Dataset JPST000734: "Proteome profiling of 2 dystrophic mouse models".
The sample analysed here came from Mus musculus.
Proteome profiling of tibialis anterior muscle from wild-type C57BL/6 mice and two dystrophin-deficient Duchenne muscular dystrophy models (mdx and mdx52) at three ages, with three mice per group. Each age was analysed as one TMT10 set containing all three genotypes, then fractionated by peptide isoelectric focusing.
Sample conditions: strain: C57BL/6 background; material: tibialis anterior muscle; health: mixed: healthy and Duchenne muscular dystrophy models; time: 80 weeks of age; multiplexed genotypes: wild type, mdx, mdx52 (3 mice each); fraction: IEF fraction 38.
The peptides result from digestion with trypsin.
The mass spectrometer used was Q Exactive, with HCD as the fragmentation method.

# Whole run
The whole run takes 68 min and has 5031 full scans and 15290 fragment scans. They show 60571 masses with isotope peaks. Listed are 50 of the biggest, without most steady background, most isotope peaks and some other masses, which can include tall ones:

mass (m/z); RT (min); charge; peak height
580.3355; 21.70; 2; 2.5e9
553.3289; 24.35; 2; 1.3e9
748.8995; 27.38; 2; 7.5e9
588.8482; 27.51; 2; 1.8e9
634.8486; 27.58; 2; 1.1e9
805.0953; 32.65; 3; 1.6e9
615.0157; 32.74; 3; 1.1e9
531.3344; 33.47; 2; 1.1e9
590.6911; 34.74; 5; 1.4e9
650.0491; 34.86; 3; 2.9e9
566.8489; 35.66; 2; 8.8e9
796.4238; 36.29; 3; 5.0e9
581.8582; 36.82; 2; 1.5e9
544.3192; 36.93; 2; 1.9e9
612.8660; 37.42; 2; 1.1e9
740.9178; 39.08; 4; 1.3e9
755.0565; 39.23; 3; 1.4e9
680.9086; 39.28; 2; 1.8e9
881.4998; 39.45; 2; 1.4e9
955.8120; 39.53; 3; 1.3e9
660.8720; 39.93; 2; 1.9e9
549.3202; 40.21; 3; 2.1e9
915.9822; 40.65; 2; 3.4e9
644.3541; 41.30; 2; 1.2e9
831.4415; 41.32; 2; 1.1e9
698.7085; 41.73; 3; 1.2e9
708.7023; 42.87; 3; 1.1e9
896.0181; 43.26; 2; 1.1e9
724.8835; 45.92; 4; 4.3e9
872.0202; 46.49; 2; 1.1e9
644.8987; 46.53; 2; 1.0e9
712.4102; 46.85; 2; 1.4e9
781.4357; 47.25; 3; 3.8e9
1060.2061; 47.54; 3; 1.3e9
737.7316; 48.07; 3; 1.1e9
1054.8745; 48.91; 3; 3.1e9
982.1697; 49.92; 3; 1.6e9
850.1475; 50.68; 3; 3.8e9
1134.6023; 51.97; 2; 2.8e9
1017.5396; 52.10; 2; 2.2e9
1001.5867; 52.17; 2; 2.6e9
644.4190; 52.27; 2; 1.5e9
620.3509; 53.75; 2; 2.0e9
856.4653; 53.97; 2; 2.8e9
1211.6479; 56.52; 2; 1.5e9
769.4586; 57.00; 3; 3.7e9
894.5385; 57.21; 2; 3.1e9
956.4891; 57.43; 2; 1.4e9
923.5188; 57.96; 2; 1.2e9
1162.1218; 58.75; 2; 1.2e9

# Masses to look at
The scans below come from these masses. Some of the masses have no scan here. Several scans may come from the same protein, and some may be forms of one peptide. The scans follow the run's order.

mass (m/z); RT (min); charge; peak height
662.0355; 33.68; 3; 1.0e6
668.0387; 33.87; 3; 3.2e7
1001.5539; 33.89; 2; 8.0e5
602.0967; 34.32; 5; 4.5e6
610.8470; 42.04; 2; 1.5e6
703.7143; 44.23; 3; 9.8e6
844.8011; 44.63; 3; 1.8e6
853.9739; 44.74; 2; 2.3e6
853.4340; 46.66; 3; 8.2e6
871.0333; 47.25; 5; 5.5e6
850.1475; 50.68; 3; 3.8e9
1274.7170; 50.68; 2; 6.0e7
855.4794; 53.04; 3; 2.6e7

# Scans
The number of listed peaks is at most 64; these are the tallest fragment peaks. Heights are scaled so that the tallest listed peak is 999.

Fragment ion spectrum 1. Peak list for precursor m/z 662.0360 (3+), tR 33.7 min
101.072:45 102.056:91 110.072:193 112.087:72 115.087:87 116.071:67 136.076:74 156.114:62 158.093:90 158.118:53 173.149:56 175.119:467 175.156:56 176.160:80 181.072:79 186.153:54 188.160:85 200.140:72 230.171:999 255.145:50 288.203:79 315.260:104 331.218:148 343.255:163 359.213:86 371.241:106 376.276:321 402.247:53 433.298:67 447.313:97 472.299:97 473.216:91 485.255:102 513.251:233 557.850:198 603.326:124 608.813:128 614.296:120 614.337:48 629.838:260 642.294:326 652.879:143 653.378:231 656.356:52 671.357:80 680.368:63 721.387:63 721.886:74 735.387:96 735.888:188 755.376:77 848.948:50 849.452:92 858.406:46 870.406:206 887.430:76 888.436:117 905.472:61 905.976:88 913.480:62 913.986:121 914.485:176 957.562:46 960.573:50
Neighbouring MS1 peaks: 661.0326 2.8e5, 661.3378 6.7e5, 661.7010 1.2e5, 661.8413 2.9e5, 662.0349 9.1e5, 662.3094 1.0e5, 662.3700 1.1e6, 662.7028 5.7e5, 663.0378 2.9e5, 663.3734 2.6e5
Possible identities:
* [TMT6plex]-D[Dehydrated]GEEIDK[TMT6plex]NQINIR (75%)
* [TMT6plex]-DGE[Dehydrated]EIDK[TMT6plex]NQINIR (15%)
Too few site-determining ions to place the modification firmly.
Peak annotations under the best match:
101.072 45 Imm-Q
102.056 91 Imm-E
110.072 193 ?
112.087 72 Imm-R-NH3
115.087 87 ?
116.071 67 ?
136.076 74 ?
156.114 62 ?
158.093 90 y1-NH3
158.118 53 ?
173.149 56 ?
175.119 467 y1
175.156 56 ?
176.160 80 ?
181.072 79 ?
186.153 54 ?
188.160 85 ?
200.140 72 ?
230.171 999 intact tag
255.145 50 ?
288.203 79 y2
315.260 104 ?
331.218 148 ?
343.255 163 ?
359.213 86 ?
371.241 106 ?
376.276 321 ?
402.247 53 y3
433.298 67 ?
447.313 97 ?
472.299 97 ?
473.216 91 ?
485.255 102 a3
513.251 233 b3
557.850 198 y7++
603.326 124 ?
608.813 128 ?
614.296 120 a4
614.337 48 b7++
629.838 260 ?
642.294 326 b4
652.879 143 ?
653.378 231 ?
656.356 52 parent-NH3+++
671.357 80 b8++
680.368 63 ?
721.387 63 ?
721.886 74 ?
735.387 96 b9++
735.888 188 ?
755.376 77 b5
848.948 50 b11++
849.452 92 b11++ 13C
858.406 46 ?
870.406 206 b6
887.430 76 ?
888.436 117 ?
905.472 61 ?
905.976 88 ?
913.480 62 ?
913.986 121 ?
914.485 176 ?
957.562 46 ?
960.573 50 ?

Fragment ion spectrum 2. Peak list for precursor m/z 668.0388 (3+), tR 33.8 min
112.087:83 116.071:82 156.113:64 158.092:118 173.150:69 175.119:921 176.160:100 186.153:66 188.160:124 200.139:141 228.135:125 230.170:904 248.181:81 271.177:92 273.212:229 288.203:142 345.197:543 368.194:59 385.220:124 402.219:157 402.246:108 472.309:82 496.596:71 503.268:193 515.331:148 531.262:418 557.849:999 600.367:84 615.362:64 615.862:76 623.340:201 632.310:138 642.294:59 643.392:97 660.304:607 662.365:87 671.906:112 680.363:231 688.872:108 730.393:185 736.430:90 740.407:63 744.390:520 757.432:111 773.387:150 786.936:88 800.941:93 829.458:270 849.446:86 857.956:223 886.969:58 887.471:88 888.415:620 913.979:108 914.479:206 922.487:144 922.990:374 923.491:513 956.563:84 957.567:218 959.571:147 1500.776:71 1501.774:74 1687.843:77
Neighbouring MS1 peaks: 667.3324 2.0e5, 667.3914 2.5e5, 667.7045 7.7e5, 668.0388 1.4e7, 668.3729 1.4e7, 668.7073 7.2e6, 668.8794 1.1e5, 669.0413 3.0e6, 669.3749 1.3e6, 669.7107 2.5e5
Possible identities:
* [TMT6plex]-DGEEIDK[TMT6plex]NQINIR (99%)
Peak annotations:
112.087 83 Imm-R-NH3
116.071 82 ?
156.113 64 ?
158.092 118 y1-NH3
173.150 69 ?
175.119 921 y1
176.160 100 ?
186.153 66 ?
188.160 124 ?
200.139 141 internal IN-CO
228.135 125 internal IN
230.170 904 intact tag
248.181 81 ?
271.177 92 y2-NH3
273.212 229 ?
288.203 142 y2
345.197 543 b1
368.194 59 ?
385.220 124 y3-NH3
402.219 157 b2
402.246 108 y3
472.309 82 internal K[TMT6plex]N
496.596 71 ?
503.268 193 a3
515.331 148 y4
531.262 418 b3
557.849 999 y7++
600.367 84 internal K[TMT6plex]NQ
615.362 64 y8++
615.862 76 y8++ 13C
623.340 201 b7++
632.310 138 a4
642.294 59 b4-H2O
643.392 97 y5
660.304 607 b4
662.365 87 parent-NH3+++
671.906 112 y9++
680.363 231 b8++
688.872 108 ?
730.393 185 ?
736.430 90 y10++
740.407 63 y6-NH3
744.390 520 b9++
757.432 111 y6
773.387 150 b5
786.936 88 ?
800.941 93 b10++
829.458 270 y12++
849.446 86 b11-NH3++
857.956 223 b11++
886.969 58 ?
887.471 88 ?
888.415 620 b6
913.979 108 ?
914.479 206 ?
922.487 144 ?
922.990 374 ?
923.491 513 ?
956.563 84 ?
957.567 218 ?
959.571 147 ?
1500.776 71 ?
1501.774 74 ?
1687.843 77 ?

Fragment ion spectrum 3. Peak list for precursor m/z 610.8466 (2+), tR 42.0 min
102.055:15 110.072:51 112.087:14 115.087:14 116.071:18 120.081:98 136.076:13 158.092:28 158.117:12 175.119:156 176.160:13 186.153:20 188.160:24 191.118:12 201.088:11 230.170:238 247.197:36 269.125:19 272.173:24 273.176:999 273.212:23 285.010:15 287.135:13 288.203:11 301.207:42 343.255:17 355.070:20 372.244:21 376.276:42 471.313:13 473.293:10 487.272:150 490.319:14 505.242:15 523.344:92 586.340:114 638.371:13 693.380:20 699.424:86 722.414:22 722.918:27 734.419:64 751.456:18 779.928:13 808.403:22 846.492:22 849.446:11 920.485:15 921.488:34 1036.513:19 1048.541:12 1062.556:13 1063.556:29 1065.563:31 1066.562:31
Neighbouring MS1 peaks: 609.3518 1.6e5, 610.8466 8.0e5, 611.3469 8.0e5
Possible identities:
* [TMT6plex]-AADVIFAER (99%)
Peak annotations:
102.055 15 Imm-E
110.072 51 ?
112.087 14 Imm-R-NH3
115.087 14 ?
116.071 18 ?
120.081 98 Imm-F
136.076 13 ?
158.092 28 y1-NH3
158.117 12 ?
175.119 156 y1
176.160 13 ?
186.153 20 ?
188.160 24 ?
191.118 12 ?
201.088 11 ?
230.170 238 intact tag
247.197 36 ?
269.125 19 ?
272.173 24 ?
273.176 999 ?
273.212 23 a1
285.010 15 ?
287.135 13 y2-NH3
288.203 11 ?
301.207 42 b1
343.255 17 ?
355.070 20 ?
372.244 21 b2
376.276 42 ?
471.313 13 ?
473.293 10 ?
487.272 150 b3
490.319 14 ?
505.242 15 y4-NH3
523.344 92 ?
586.340 114 b4
638.371 13 ?
693.380 20 ?
699.424 86 b5
722.414 22 ?
722.918 27 ?
734.419 64 y6
751.456 18 ?
779.928 13 ?
808.403 22 ?
846.492 22 b6
849.446 11 y7
920.485 15 y8
921.488 34 ?
1036.513 19 ?
1048.541 12 ?
1062.556 13 ?
1063.556 29 ?
1065.563 31 ?
1066.562 31 ?

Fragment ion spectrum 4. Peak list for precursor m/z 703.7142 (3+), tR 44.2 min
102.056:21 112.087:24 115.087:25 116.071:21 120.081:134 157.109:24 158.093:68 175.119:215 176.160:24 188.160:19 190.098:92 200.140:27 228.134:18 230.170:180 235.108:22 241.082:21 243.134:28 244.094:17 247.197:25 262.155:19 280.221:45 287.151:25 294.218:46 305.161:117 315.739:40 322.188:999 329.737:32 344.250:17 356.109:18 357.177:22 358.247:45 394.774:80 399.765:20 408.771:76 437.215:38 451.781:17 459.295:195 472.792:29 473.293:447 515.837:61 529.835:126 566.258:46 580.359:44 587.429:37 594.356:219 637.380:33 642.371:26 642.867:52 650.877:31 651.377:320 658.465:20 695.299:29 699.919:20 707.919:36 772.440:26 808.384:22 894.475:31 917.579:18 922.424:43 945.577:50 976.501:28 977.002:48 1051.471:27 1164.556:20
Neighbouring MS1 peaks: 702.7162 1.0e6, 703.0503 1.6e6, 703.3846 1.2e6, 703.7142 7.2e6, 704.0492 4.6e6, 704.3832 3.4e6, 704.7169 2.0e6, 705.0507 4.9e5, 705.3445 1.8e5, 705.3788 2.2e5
Possible identities:
* [TMT6plex]-K[TMT6plex]AGTQ[Deamidated]IENIEEDFR (99%)
Peak annotations:
102.056 21 Imm-E
112.087 24 Imm-R-NH3
115.087 25 ?
116.071 21 ?
120.081 134 Imm-F
157.109 24 y1-H2O
158.093 68 y1-NH3
175.119 215 y1
176.160 24 ?
188.160 19 ?
190.098 92 ?
200.140 27 internal NI-CO
228.134 18 internal NI
230.170 180 intact tag
235.108 22 ?
241.082 21 ?
243.134 28 internal Q[Deamidated]I
244.094 17 internal EN
247.197 25 ?
262.155 19 ?
280.221 45 ?
287.151 25 ?
294.218 46 b1++
305.161 117 y2-NH3
315.739 40 ?
322.188 999 y2
329.737 32 b2++
344.250 17 ?
356.109 18 ?
357.177 22 internal IEN
358.247 45 b3++
394.774 80 ?
399.765 20 b4-H2O++
408.771 76 b4++
437.215 38 y3
451.781 17 ?
459.295 195 ?
472.792 29 ?
473.293 447 b5++
515.837 61 ?
529.835 126 b6++
566.258 46 y4
580.359 44 ?
587.429 37 b1
594.356 219 b7++
637.380 33 ?
642.371 26 b8-H2O++
642.867 52 b8-NH3++
650.877 31 ?
651.377 320 b8++
658.465 20 b2
695.299 29 y5
699.919 20 ?
707.919 36 b9++
772.440 26 b10++
808.384 22 y6
894.475 31 b12++
917.579 18 a5
922.424 43 y7
945.577 50 b5
976.501 28 ?
977.002 48 ?
1051.471 27 y8
1164.556 20 y9

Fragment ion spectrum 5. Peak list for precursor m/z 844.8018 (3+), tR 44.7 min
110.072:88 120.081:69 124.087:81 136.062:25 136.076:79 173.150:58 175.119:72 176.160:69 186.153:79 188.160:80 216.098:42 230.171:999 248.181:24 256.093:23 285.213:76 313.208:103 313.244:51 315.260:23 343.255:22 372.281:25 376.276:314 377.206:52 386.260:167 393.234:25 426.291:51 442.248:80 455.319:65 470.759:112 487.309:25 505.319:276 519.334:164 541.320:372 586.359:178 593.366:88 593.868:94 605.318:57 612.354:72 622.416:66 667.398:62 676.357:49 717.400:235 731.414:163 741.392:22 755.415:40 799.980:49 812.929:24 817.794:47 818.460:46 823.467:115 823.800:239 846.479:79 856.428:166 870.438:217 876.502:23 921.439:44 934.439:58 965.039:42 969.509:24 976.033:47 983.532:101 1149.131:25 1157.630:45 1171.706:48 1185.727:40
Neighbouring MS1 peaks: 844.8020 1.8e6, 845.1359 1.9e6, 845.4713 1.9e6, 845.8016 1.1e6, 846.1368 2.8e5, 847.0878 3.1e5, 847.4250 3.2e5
Possible identities:
* [TMT6plex]-M[Oxidation]LDAE[Methyl]DIVNTPK[TMT6plex]PDEK[TMT6plex] (70%)
* [TMT6plex]-M[Oxidation]LDAED[Methyl]IVNTPK[TMT6plex]PDEK[TMT6plex] (15%)
Too few site-determining ions to place the modification firmly.
Peak annotations under the best match:
110.072 88 ?
120.081 69 ?
124.087 81 ?
136.062 25 ?
136.076 79 ?
173.150 58 ?
175.119 72 ?
176.160 69 ?
186.153 79 ?
188.160 80 ?
216.098 42 ?
230.171 999 intact tag
248.181 24 ?
256.093 23 ?
285.213 76 ?
313.208 103 ?
313.244 51 ?
315.260 23 ?
343.255 22 ?
372.281 25 ?
376.276 314 y1
377.206 52 b1
386.260 167 ?
393.234 25 ?
426.291 51 b2-CH4SO
442.248 80 ?
455.319 65 ?
470.759 112 ?
487.309 25 y2-H2O
505.319 276 y2
519.334 164 ?
541.320 372 b3-CH4SO
586.359 178 y6++
593.366 88 ?
593.868 94 ?
605.318 57 b3
612.354 72 b4-CH4SO
622.416 66 ?
667.398 62 internal PK[TMT6plex]PD
676.357 49 b4
717.400 235 y4
731.414 163 ?
741.392 22 ?
755.415 40 b5-CH4SO
799.980 49 y10++
812.929 24 ?
817.794 47 ?
818.460 46 ?
823.467 115 parent-CH4SO+++
823.800 239 parent-CH4SO+++ 13C
846.479 79 ?
856.428 166 ?
870.438 217 b6-CH4SO
876.502 23 ?
921.439 44 ?
934.439 58 b6
965.039 42 ?
969.509 24 ?
976.033 47 ?
983.532 101 b7-CH4SO
1149.131 25 ?
1157.630 45 ?
1171.706 48 y6
1185.727 40 ?

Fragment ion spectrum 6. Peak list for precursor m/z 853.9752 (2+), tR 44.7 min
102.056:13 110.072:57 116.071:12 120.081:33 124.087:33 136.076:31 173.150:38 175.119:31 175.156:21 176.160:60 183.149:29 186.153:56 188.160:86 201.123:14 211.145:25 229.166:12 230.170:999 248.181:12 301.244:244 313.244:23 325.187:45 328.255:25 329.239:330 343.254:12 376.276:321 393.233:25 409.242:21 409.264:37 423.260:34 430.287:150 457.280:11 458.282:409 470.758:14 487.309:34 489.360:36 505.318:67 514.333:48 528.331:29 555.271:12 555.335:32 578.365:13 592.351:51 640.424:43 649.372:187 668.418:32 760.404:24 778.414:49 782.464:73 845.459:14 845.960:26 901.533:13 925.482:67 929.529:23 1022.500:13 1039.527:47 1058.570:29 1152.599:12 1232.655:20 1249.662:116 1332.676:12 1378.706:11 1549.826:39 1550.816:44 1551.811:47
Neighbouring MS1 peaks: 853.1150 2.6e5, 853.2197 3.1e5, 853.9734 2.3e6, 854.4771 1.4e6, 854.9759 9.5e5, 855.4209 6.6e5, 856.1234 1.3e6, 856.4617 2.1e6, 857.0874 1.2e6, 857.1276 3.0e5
Possible identities:
* [TMT6plex]-VEPLNFEGSEK[TMT6plex] (99%)
Peak annotations:
102.056 13 Imm-E
110.072 57 ?
116.071 12 ?
120.081 33 Imm-F
124.087 33 ?
136.076 31 ?
173.150 38 ?
175.119 31 ?
175.156 21 ?
176.160 60 ?
183.149 29 internal PL-CO
186.153 56 ?
188.160 86 ?
201.123 14 ?
211.145 25 internal PL
229.166 12 ?
230.170 999 intact tag
248.181 12 ?
301.244 244 a1
313.244 23 ?
325.187 45 internal PLN
328.255 25 ?
329.239 330 b1
343.254 12 ?
376.276 321 y1
393.233 25 ?
409.242 21 ?
409.264 37 ?
423.260 34 ?
430.287 150 a2
457.280 11 ?
458.282 409 b2
470.758 14 ?
487.309 34 y2-H2O
489.360 36 ?
505.318 67 y2
514.333 48 ?
528.331 29 ?
555.271 12 ?
555.335 32 b3
578.365 13 ?
592.351 51 y3
640.424 43 a4
649.372 187 y4
668.418 32 b4
760.404 24 y5-H2O
778.414 49 y5
782.464 73 b5
845.459 14 parent-NH3++
845.960 26 parent-NH3++ 13C
901.533 13 a6
925.482 67 y6
929.529 23 b6
1022.500 13 y7-NH3
1039.527 47 y7
1058.570 29 b7
1152.599 12 ?
1232.655 20 ?
1249.662 116 y9
1332.676 12 ?
1378.706 11 y10
1549.826 39 ?
1550.816 44 ?
1551.811 47 ?

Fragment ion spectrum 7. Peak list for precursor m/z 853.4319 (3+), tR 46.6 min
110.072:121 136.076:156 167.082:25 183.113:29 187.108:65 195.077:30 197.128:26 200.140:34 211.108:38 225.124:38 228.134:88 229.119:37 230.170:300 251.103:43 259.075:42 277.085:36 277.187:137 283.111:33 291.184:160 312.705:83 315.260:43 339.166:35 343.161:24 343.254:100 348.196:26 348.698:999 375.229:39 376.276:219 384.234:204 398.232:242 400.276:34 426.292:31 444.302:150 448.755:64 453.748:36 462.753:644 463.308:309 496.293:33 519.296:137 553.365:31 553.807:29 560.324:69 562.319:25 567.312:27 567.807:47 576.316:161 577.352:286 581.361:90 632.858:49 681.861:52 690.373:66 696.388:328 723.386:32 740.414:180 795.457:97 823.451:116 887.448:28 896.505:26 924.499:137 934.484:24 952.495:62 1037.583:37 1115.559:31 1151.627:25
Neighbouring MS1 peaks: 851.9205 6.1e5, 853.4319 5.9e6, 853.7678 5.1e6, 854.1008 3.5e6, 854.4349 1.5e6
Possible identities:
* [TMT6plex]-LTHDVELNLDYEM[Oxidation]YNSK[TMT6plex] (99%)
Peak annotations:
110.072 121 Imm-H
136.076 156 Imm-Y
167.082 25 ?
183.113 29 ?
187.108 65 ?
195.077 30 ?
197.128 26 ?
200.140 34 internal LN-CO
211.108 38 internal VE-H2O
225.124 38 ?
228.134 88 internal LN
229.119 37 internal VE
230.170 300 intact tag
251.103 43 ?
259.075 42 internal EM[Oxidation]-H2O
277.085 36 internal EM[Oxidation]
277.187 137 ?
283.111 33 ?
291.184 160 b3++
312.705 83 ?
315.260 43 a1
339.166 35 ?
343.161 24 internal NLD
343.254 100 b1
348.196 26 ?
348.698 999 b4++
375.229 39 ?
376.276 219 y1
384.234 204 ?
398.232 242 b5++
400.276 34 ?
426.292 31 b2-H2O
444.302 150 b2
448.755 64 ?
453.748 36 b6-H2O++
462.753 644 b6++
463.308 309 y2
496.293 33 ?
519.296 137 b7++
553.365 31 a3
553.807 29 ?
560.324 69 y3-NH3
562.319 25 ?
567.312 27 b8-H2O++
567.807 47 b8-NH3++
576.316 161 b8++
577.352 286 y3
581.361 90 b3
632.858 49 b9++
681.861 52 b10-NH3++
690.373 66 b10++
696.388 328 b4
723.386 32 y4-NH3
740.414 180 y4
795.457 97 b5
823.451 116 y5-CH4SO
887.448 28 y5
896.505 26 a6
924.499 137 b6
934.484 24 ?
952.495 62 y6-CH4SO
1037.583 37 b7
1115.559 31 y7-CH4SO
1151.627 25 b8

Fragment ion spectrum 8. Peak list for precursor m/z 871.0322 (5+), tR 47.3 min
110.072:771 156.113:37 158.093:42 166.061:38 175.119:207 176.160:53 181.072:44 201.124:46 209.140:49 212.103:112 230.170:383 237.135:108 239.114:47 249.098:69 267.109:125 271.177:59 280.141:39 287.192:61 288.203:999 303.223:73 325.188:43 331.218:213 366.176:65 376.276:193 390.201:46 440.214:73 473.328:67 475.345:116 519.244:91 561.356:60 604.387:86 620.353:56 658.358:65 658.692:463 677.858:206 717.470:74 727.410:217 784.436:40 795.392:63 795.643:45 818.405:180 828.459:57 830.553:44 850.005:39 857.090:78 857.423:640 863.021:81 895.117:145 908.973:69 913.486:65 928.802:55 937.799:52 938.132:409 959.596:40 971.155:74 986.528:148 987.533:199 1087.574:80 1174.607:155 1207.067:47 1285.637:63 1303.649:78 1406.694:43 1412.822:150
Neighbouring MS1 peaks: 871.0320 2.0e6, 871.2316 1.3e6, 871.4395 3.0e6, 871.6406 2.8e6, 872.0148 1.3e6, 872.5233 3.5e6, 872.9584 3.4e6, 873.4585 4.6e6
Possible identities:
* [TMT6plex]-C[Carbamidomethyl]EVTYK[TMT6plex]DK[TMT6plex]FDSC[Carbamidomethyl]SFDLEVHESTGTTPNIDIR (90%)
Peak annotations:
110.072 771 Imm-H
156.113 37 ?
158.093 42 y1-NH3
166.061 38 ?
175.119 207 y1
176.160 53 ?
181.072 44 ?
201.124 46 internal VT
209.140 49 internal VH-CO
212.103 112 internal PN
230.170 383 intact tag
237.135 108 internal VH
239.114 47 internal HE-CO
249.098 69 internal HE-H2O
267.109 125 internal HE
271.177 59 y2-NH3
280.141 39 ?
287.192 61 ?
288.203 999 y2
303.223 73 ?
325.188 43 internal PNI
331.218 213 ?
366.176 65 internal EVH
376.276 193 ?
390.201 46 b1
440.214 73 internal PNID
473.328 67 ?
475.345 116 ?
519.244 91 b2
561.356 60 ?
604.387 86 ?
620.353 56 ?
658.358 65 ?
658.692 463 b10+++
677.858 206 b7++
717.470 74 ?
727.410 217 y6
784.436 40 ?
795.392 63 ?
795.643 45 ?
818.405 180 ?
828.459 57 y7
830.553 44 ?
850.005 39 ?
857.090 78 ?
857.423 640 b15+++
863.021 81 ?
895.117 145 b16+++
908.973 69 ?
913.486 65 ?
928.802 55 ?
937.799 52 ?
938.132 409 b17+++
959.596 40 ?
971.155 74 b18+++
986.528 148 y9
987.533 199 b10++
1087.574 80 y10
1174.607 155 y11
1207.067 47 ?
1285.637 63 b15++
1303.649 78 y12
1406.694 43 b17++
1412.822 150 ?
Likely interfering peptide: [TMT6plex]-TPVQEEIIEVK[TMT6plex]/2 at m/z 872.02, with 376.276 (y1); 475.345 (y2); 604.387 (y3); 717.470 (y4); 784.436 (b5); 830.553 (y5); 913.486 (b6); 959.596 (y6); 1412.822 (y10)

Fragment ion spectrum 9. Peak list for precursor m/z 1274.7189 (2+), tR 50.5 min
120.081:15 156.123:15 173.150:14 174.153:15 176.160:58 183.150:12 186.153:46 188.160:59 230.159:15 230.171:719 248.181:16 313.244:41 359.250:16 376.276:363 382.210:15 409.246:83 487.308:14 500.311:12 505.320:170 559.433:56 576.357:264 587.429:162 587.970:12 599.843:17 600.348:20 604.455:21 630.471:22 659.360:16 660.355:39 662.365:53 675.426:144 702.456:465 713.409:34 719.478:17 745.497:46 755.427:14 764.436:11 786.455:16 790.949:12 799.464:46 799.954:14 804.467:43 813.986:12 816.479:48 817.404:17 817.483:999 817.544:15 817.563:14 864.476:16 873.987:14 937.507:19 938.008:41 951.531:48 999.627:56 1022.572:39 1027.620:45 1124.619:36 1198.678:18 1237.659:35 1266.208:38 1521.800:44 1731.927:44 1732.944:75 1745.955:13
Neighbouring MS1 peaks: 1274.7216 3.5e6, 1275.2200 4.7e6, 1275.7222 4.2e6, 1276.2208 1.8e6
Possible identities:
* [TMT6plex]-K[TMT6plex]DDPIGNLNTAFEVAEK[TMT6plex] (99%)
Peak annotations:
120.081 15 Imm-F
156.123 15 ?
173.150 14 ?
174.153 15 ?
176.160 58 ?
183.150 12 ?
186.153 46 ?
188.160 59 ?
230.159 15 ?
230.171 719 intact tag
248.181 16 ?
313.244 41 ?
359.250 16 y1-NH3
376.276 363 y1
382.210 15 internal PIGN
409.246 83 ?
487.308 14 y2-H2O
500.311 12 ?
505.320 170 y2
559.433 56 a1
576.357 264 y3
587.429 162 b1
587.970 12 ?
599.843 17 ?
600.348 20 ?
604.455 21 ?
630.471 22 ?
659.360 16 ?
660.355 39 ?
662.365 53 ?
675.426 144 y4
702.456 465 b2
713.409 34 b9++
719.478 17 ?
745.497 46 ?
755.427 14 b10-NH3++
764.436 11 ?
786.455 16 y5-H2O
790.949 12 ?
799.464 46 ?
799.954 14 ?
804.467 43 y5
813.986 12 ?
816.479 48 ?
817.404 17 ?
817.483 999 b3
817.544 15 ?
817.563 14 ?
864.476 16 b12-NH3++
873.987 14 ?
937.507 19 b13++
938.008 41 b13++ 13C
951.531 48 y6
999.627 56 a5
1022.572 39 y7
1027.620 45 b5
1124.619 36 ?
1198.678 18 b7
1237.659 35 y9
1266.208 38 parent-NH3++
1521.800 44 y12
1731.927 44 ?
1732.944 75 ?
1745.955 13 ?

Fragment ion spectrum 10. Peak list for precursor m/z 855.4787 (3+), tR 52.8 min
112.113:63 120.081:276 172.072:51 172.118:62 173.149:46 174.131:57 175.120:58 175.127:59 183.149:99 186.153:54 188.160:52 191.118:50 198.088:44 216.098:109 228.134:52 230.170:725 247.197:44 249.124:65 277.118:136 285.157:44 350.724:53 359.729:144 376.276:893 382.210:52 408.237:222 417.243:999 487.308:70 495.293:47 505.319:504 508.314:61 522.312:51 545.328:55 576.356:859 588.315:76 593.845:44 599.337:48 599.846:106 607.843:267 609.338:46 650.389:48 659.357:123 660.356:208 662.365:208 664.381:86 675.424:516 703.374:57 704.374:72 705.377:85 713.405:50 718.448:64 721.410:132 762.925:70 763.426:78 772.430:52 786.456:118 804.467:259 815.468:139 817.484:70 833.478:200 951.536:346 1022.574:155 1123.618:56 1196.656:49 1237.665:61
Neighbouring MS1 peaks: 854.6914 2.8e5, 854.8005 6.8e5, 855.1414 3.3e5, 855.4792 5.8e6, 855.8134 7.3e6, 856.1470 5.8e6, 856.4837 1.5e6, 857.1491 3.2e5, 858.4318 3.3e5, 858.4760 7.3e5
Possible identities: none found

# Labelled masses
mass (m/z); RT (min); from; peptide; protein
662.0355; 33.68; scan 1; [TMT6plex]-D[Dehydrated]GEEIDK[TMT6plex]NQINIR (site uncertain); Mybpc1
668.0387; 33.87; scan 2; [TMT6plex]-DGEEIDK[TMT6plex]NQINIR; Mybpc1
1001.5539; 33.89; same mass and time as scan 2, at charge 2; [TMT6plex]-DGEEIDK[TMT6plex]NQINIR; Mybpc1
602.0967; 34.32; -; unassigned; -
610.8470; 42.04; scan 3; [TMT6plex]-AADVIFAER; Smyd1
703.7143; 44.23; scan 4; [TMT6plex]-K[TMT6plex]AGTQ[Deamidated]IENIEEDFR; Actn3 (or a close relative)
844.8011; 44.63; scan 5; [TMT6plex]-M[Oxidation]LDAE[Methyl]DIVNTPK[TMT6plex]PDEK[TMT6plex] (site uncertain); Actn3
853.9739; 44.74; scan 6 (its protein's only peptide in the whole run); [TMT6plex]-VEPLNFEGSEK[TMT6plex]; Hexb (rests on one peptide)
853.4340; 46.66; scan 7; [TMT6plex]-LTHDVELNLDYEM[Oxidation]YNSK[TMT6plex]; Tfrc
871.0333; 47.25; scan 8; [TMT6plex]-C[Carbamidomethyl]EVTYK[TMT6plex]DK[TMT6plex]FDSC[Carbamidomethyl]SFDLEVHESTGTTPNIDIR; Mybpc1
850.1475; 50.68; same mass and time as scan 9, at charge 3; [TMT6plex]-K[TMT6plex]DDPIGNLNTAFEVAEK[TMT6plex]; Actn3
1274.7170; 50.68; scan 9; [TMT6plex]-K[TMT6plex]DDPIGNLNTAFEVAEK[TMT6plex]; Actn3
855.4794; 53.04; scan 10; unassigned; -

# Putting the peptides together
- Scans 1, 2 and 8: 2 peptides of Myosin-binding protein C, slow-type (Mybpc1, Q6P6L5). These scans cover residues 143-173 and 859-871 of its 1124 residues.
- Scans 4, 5 and 9: 3 peptides of Alpha-actinin-3 (Actn3, O88990). These scans cover residues 60-73, 211-227 and 234-249 of its 900 residues. 1 of the peptides could also come from a close relative.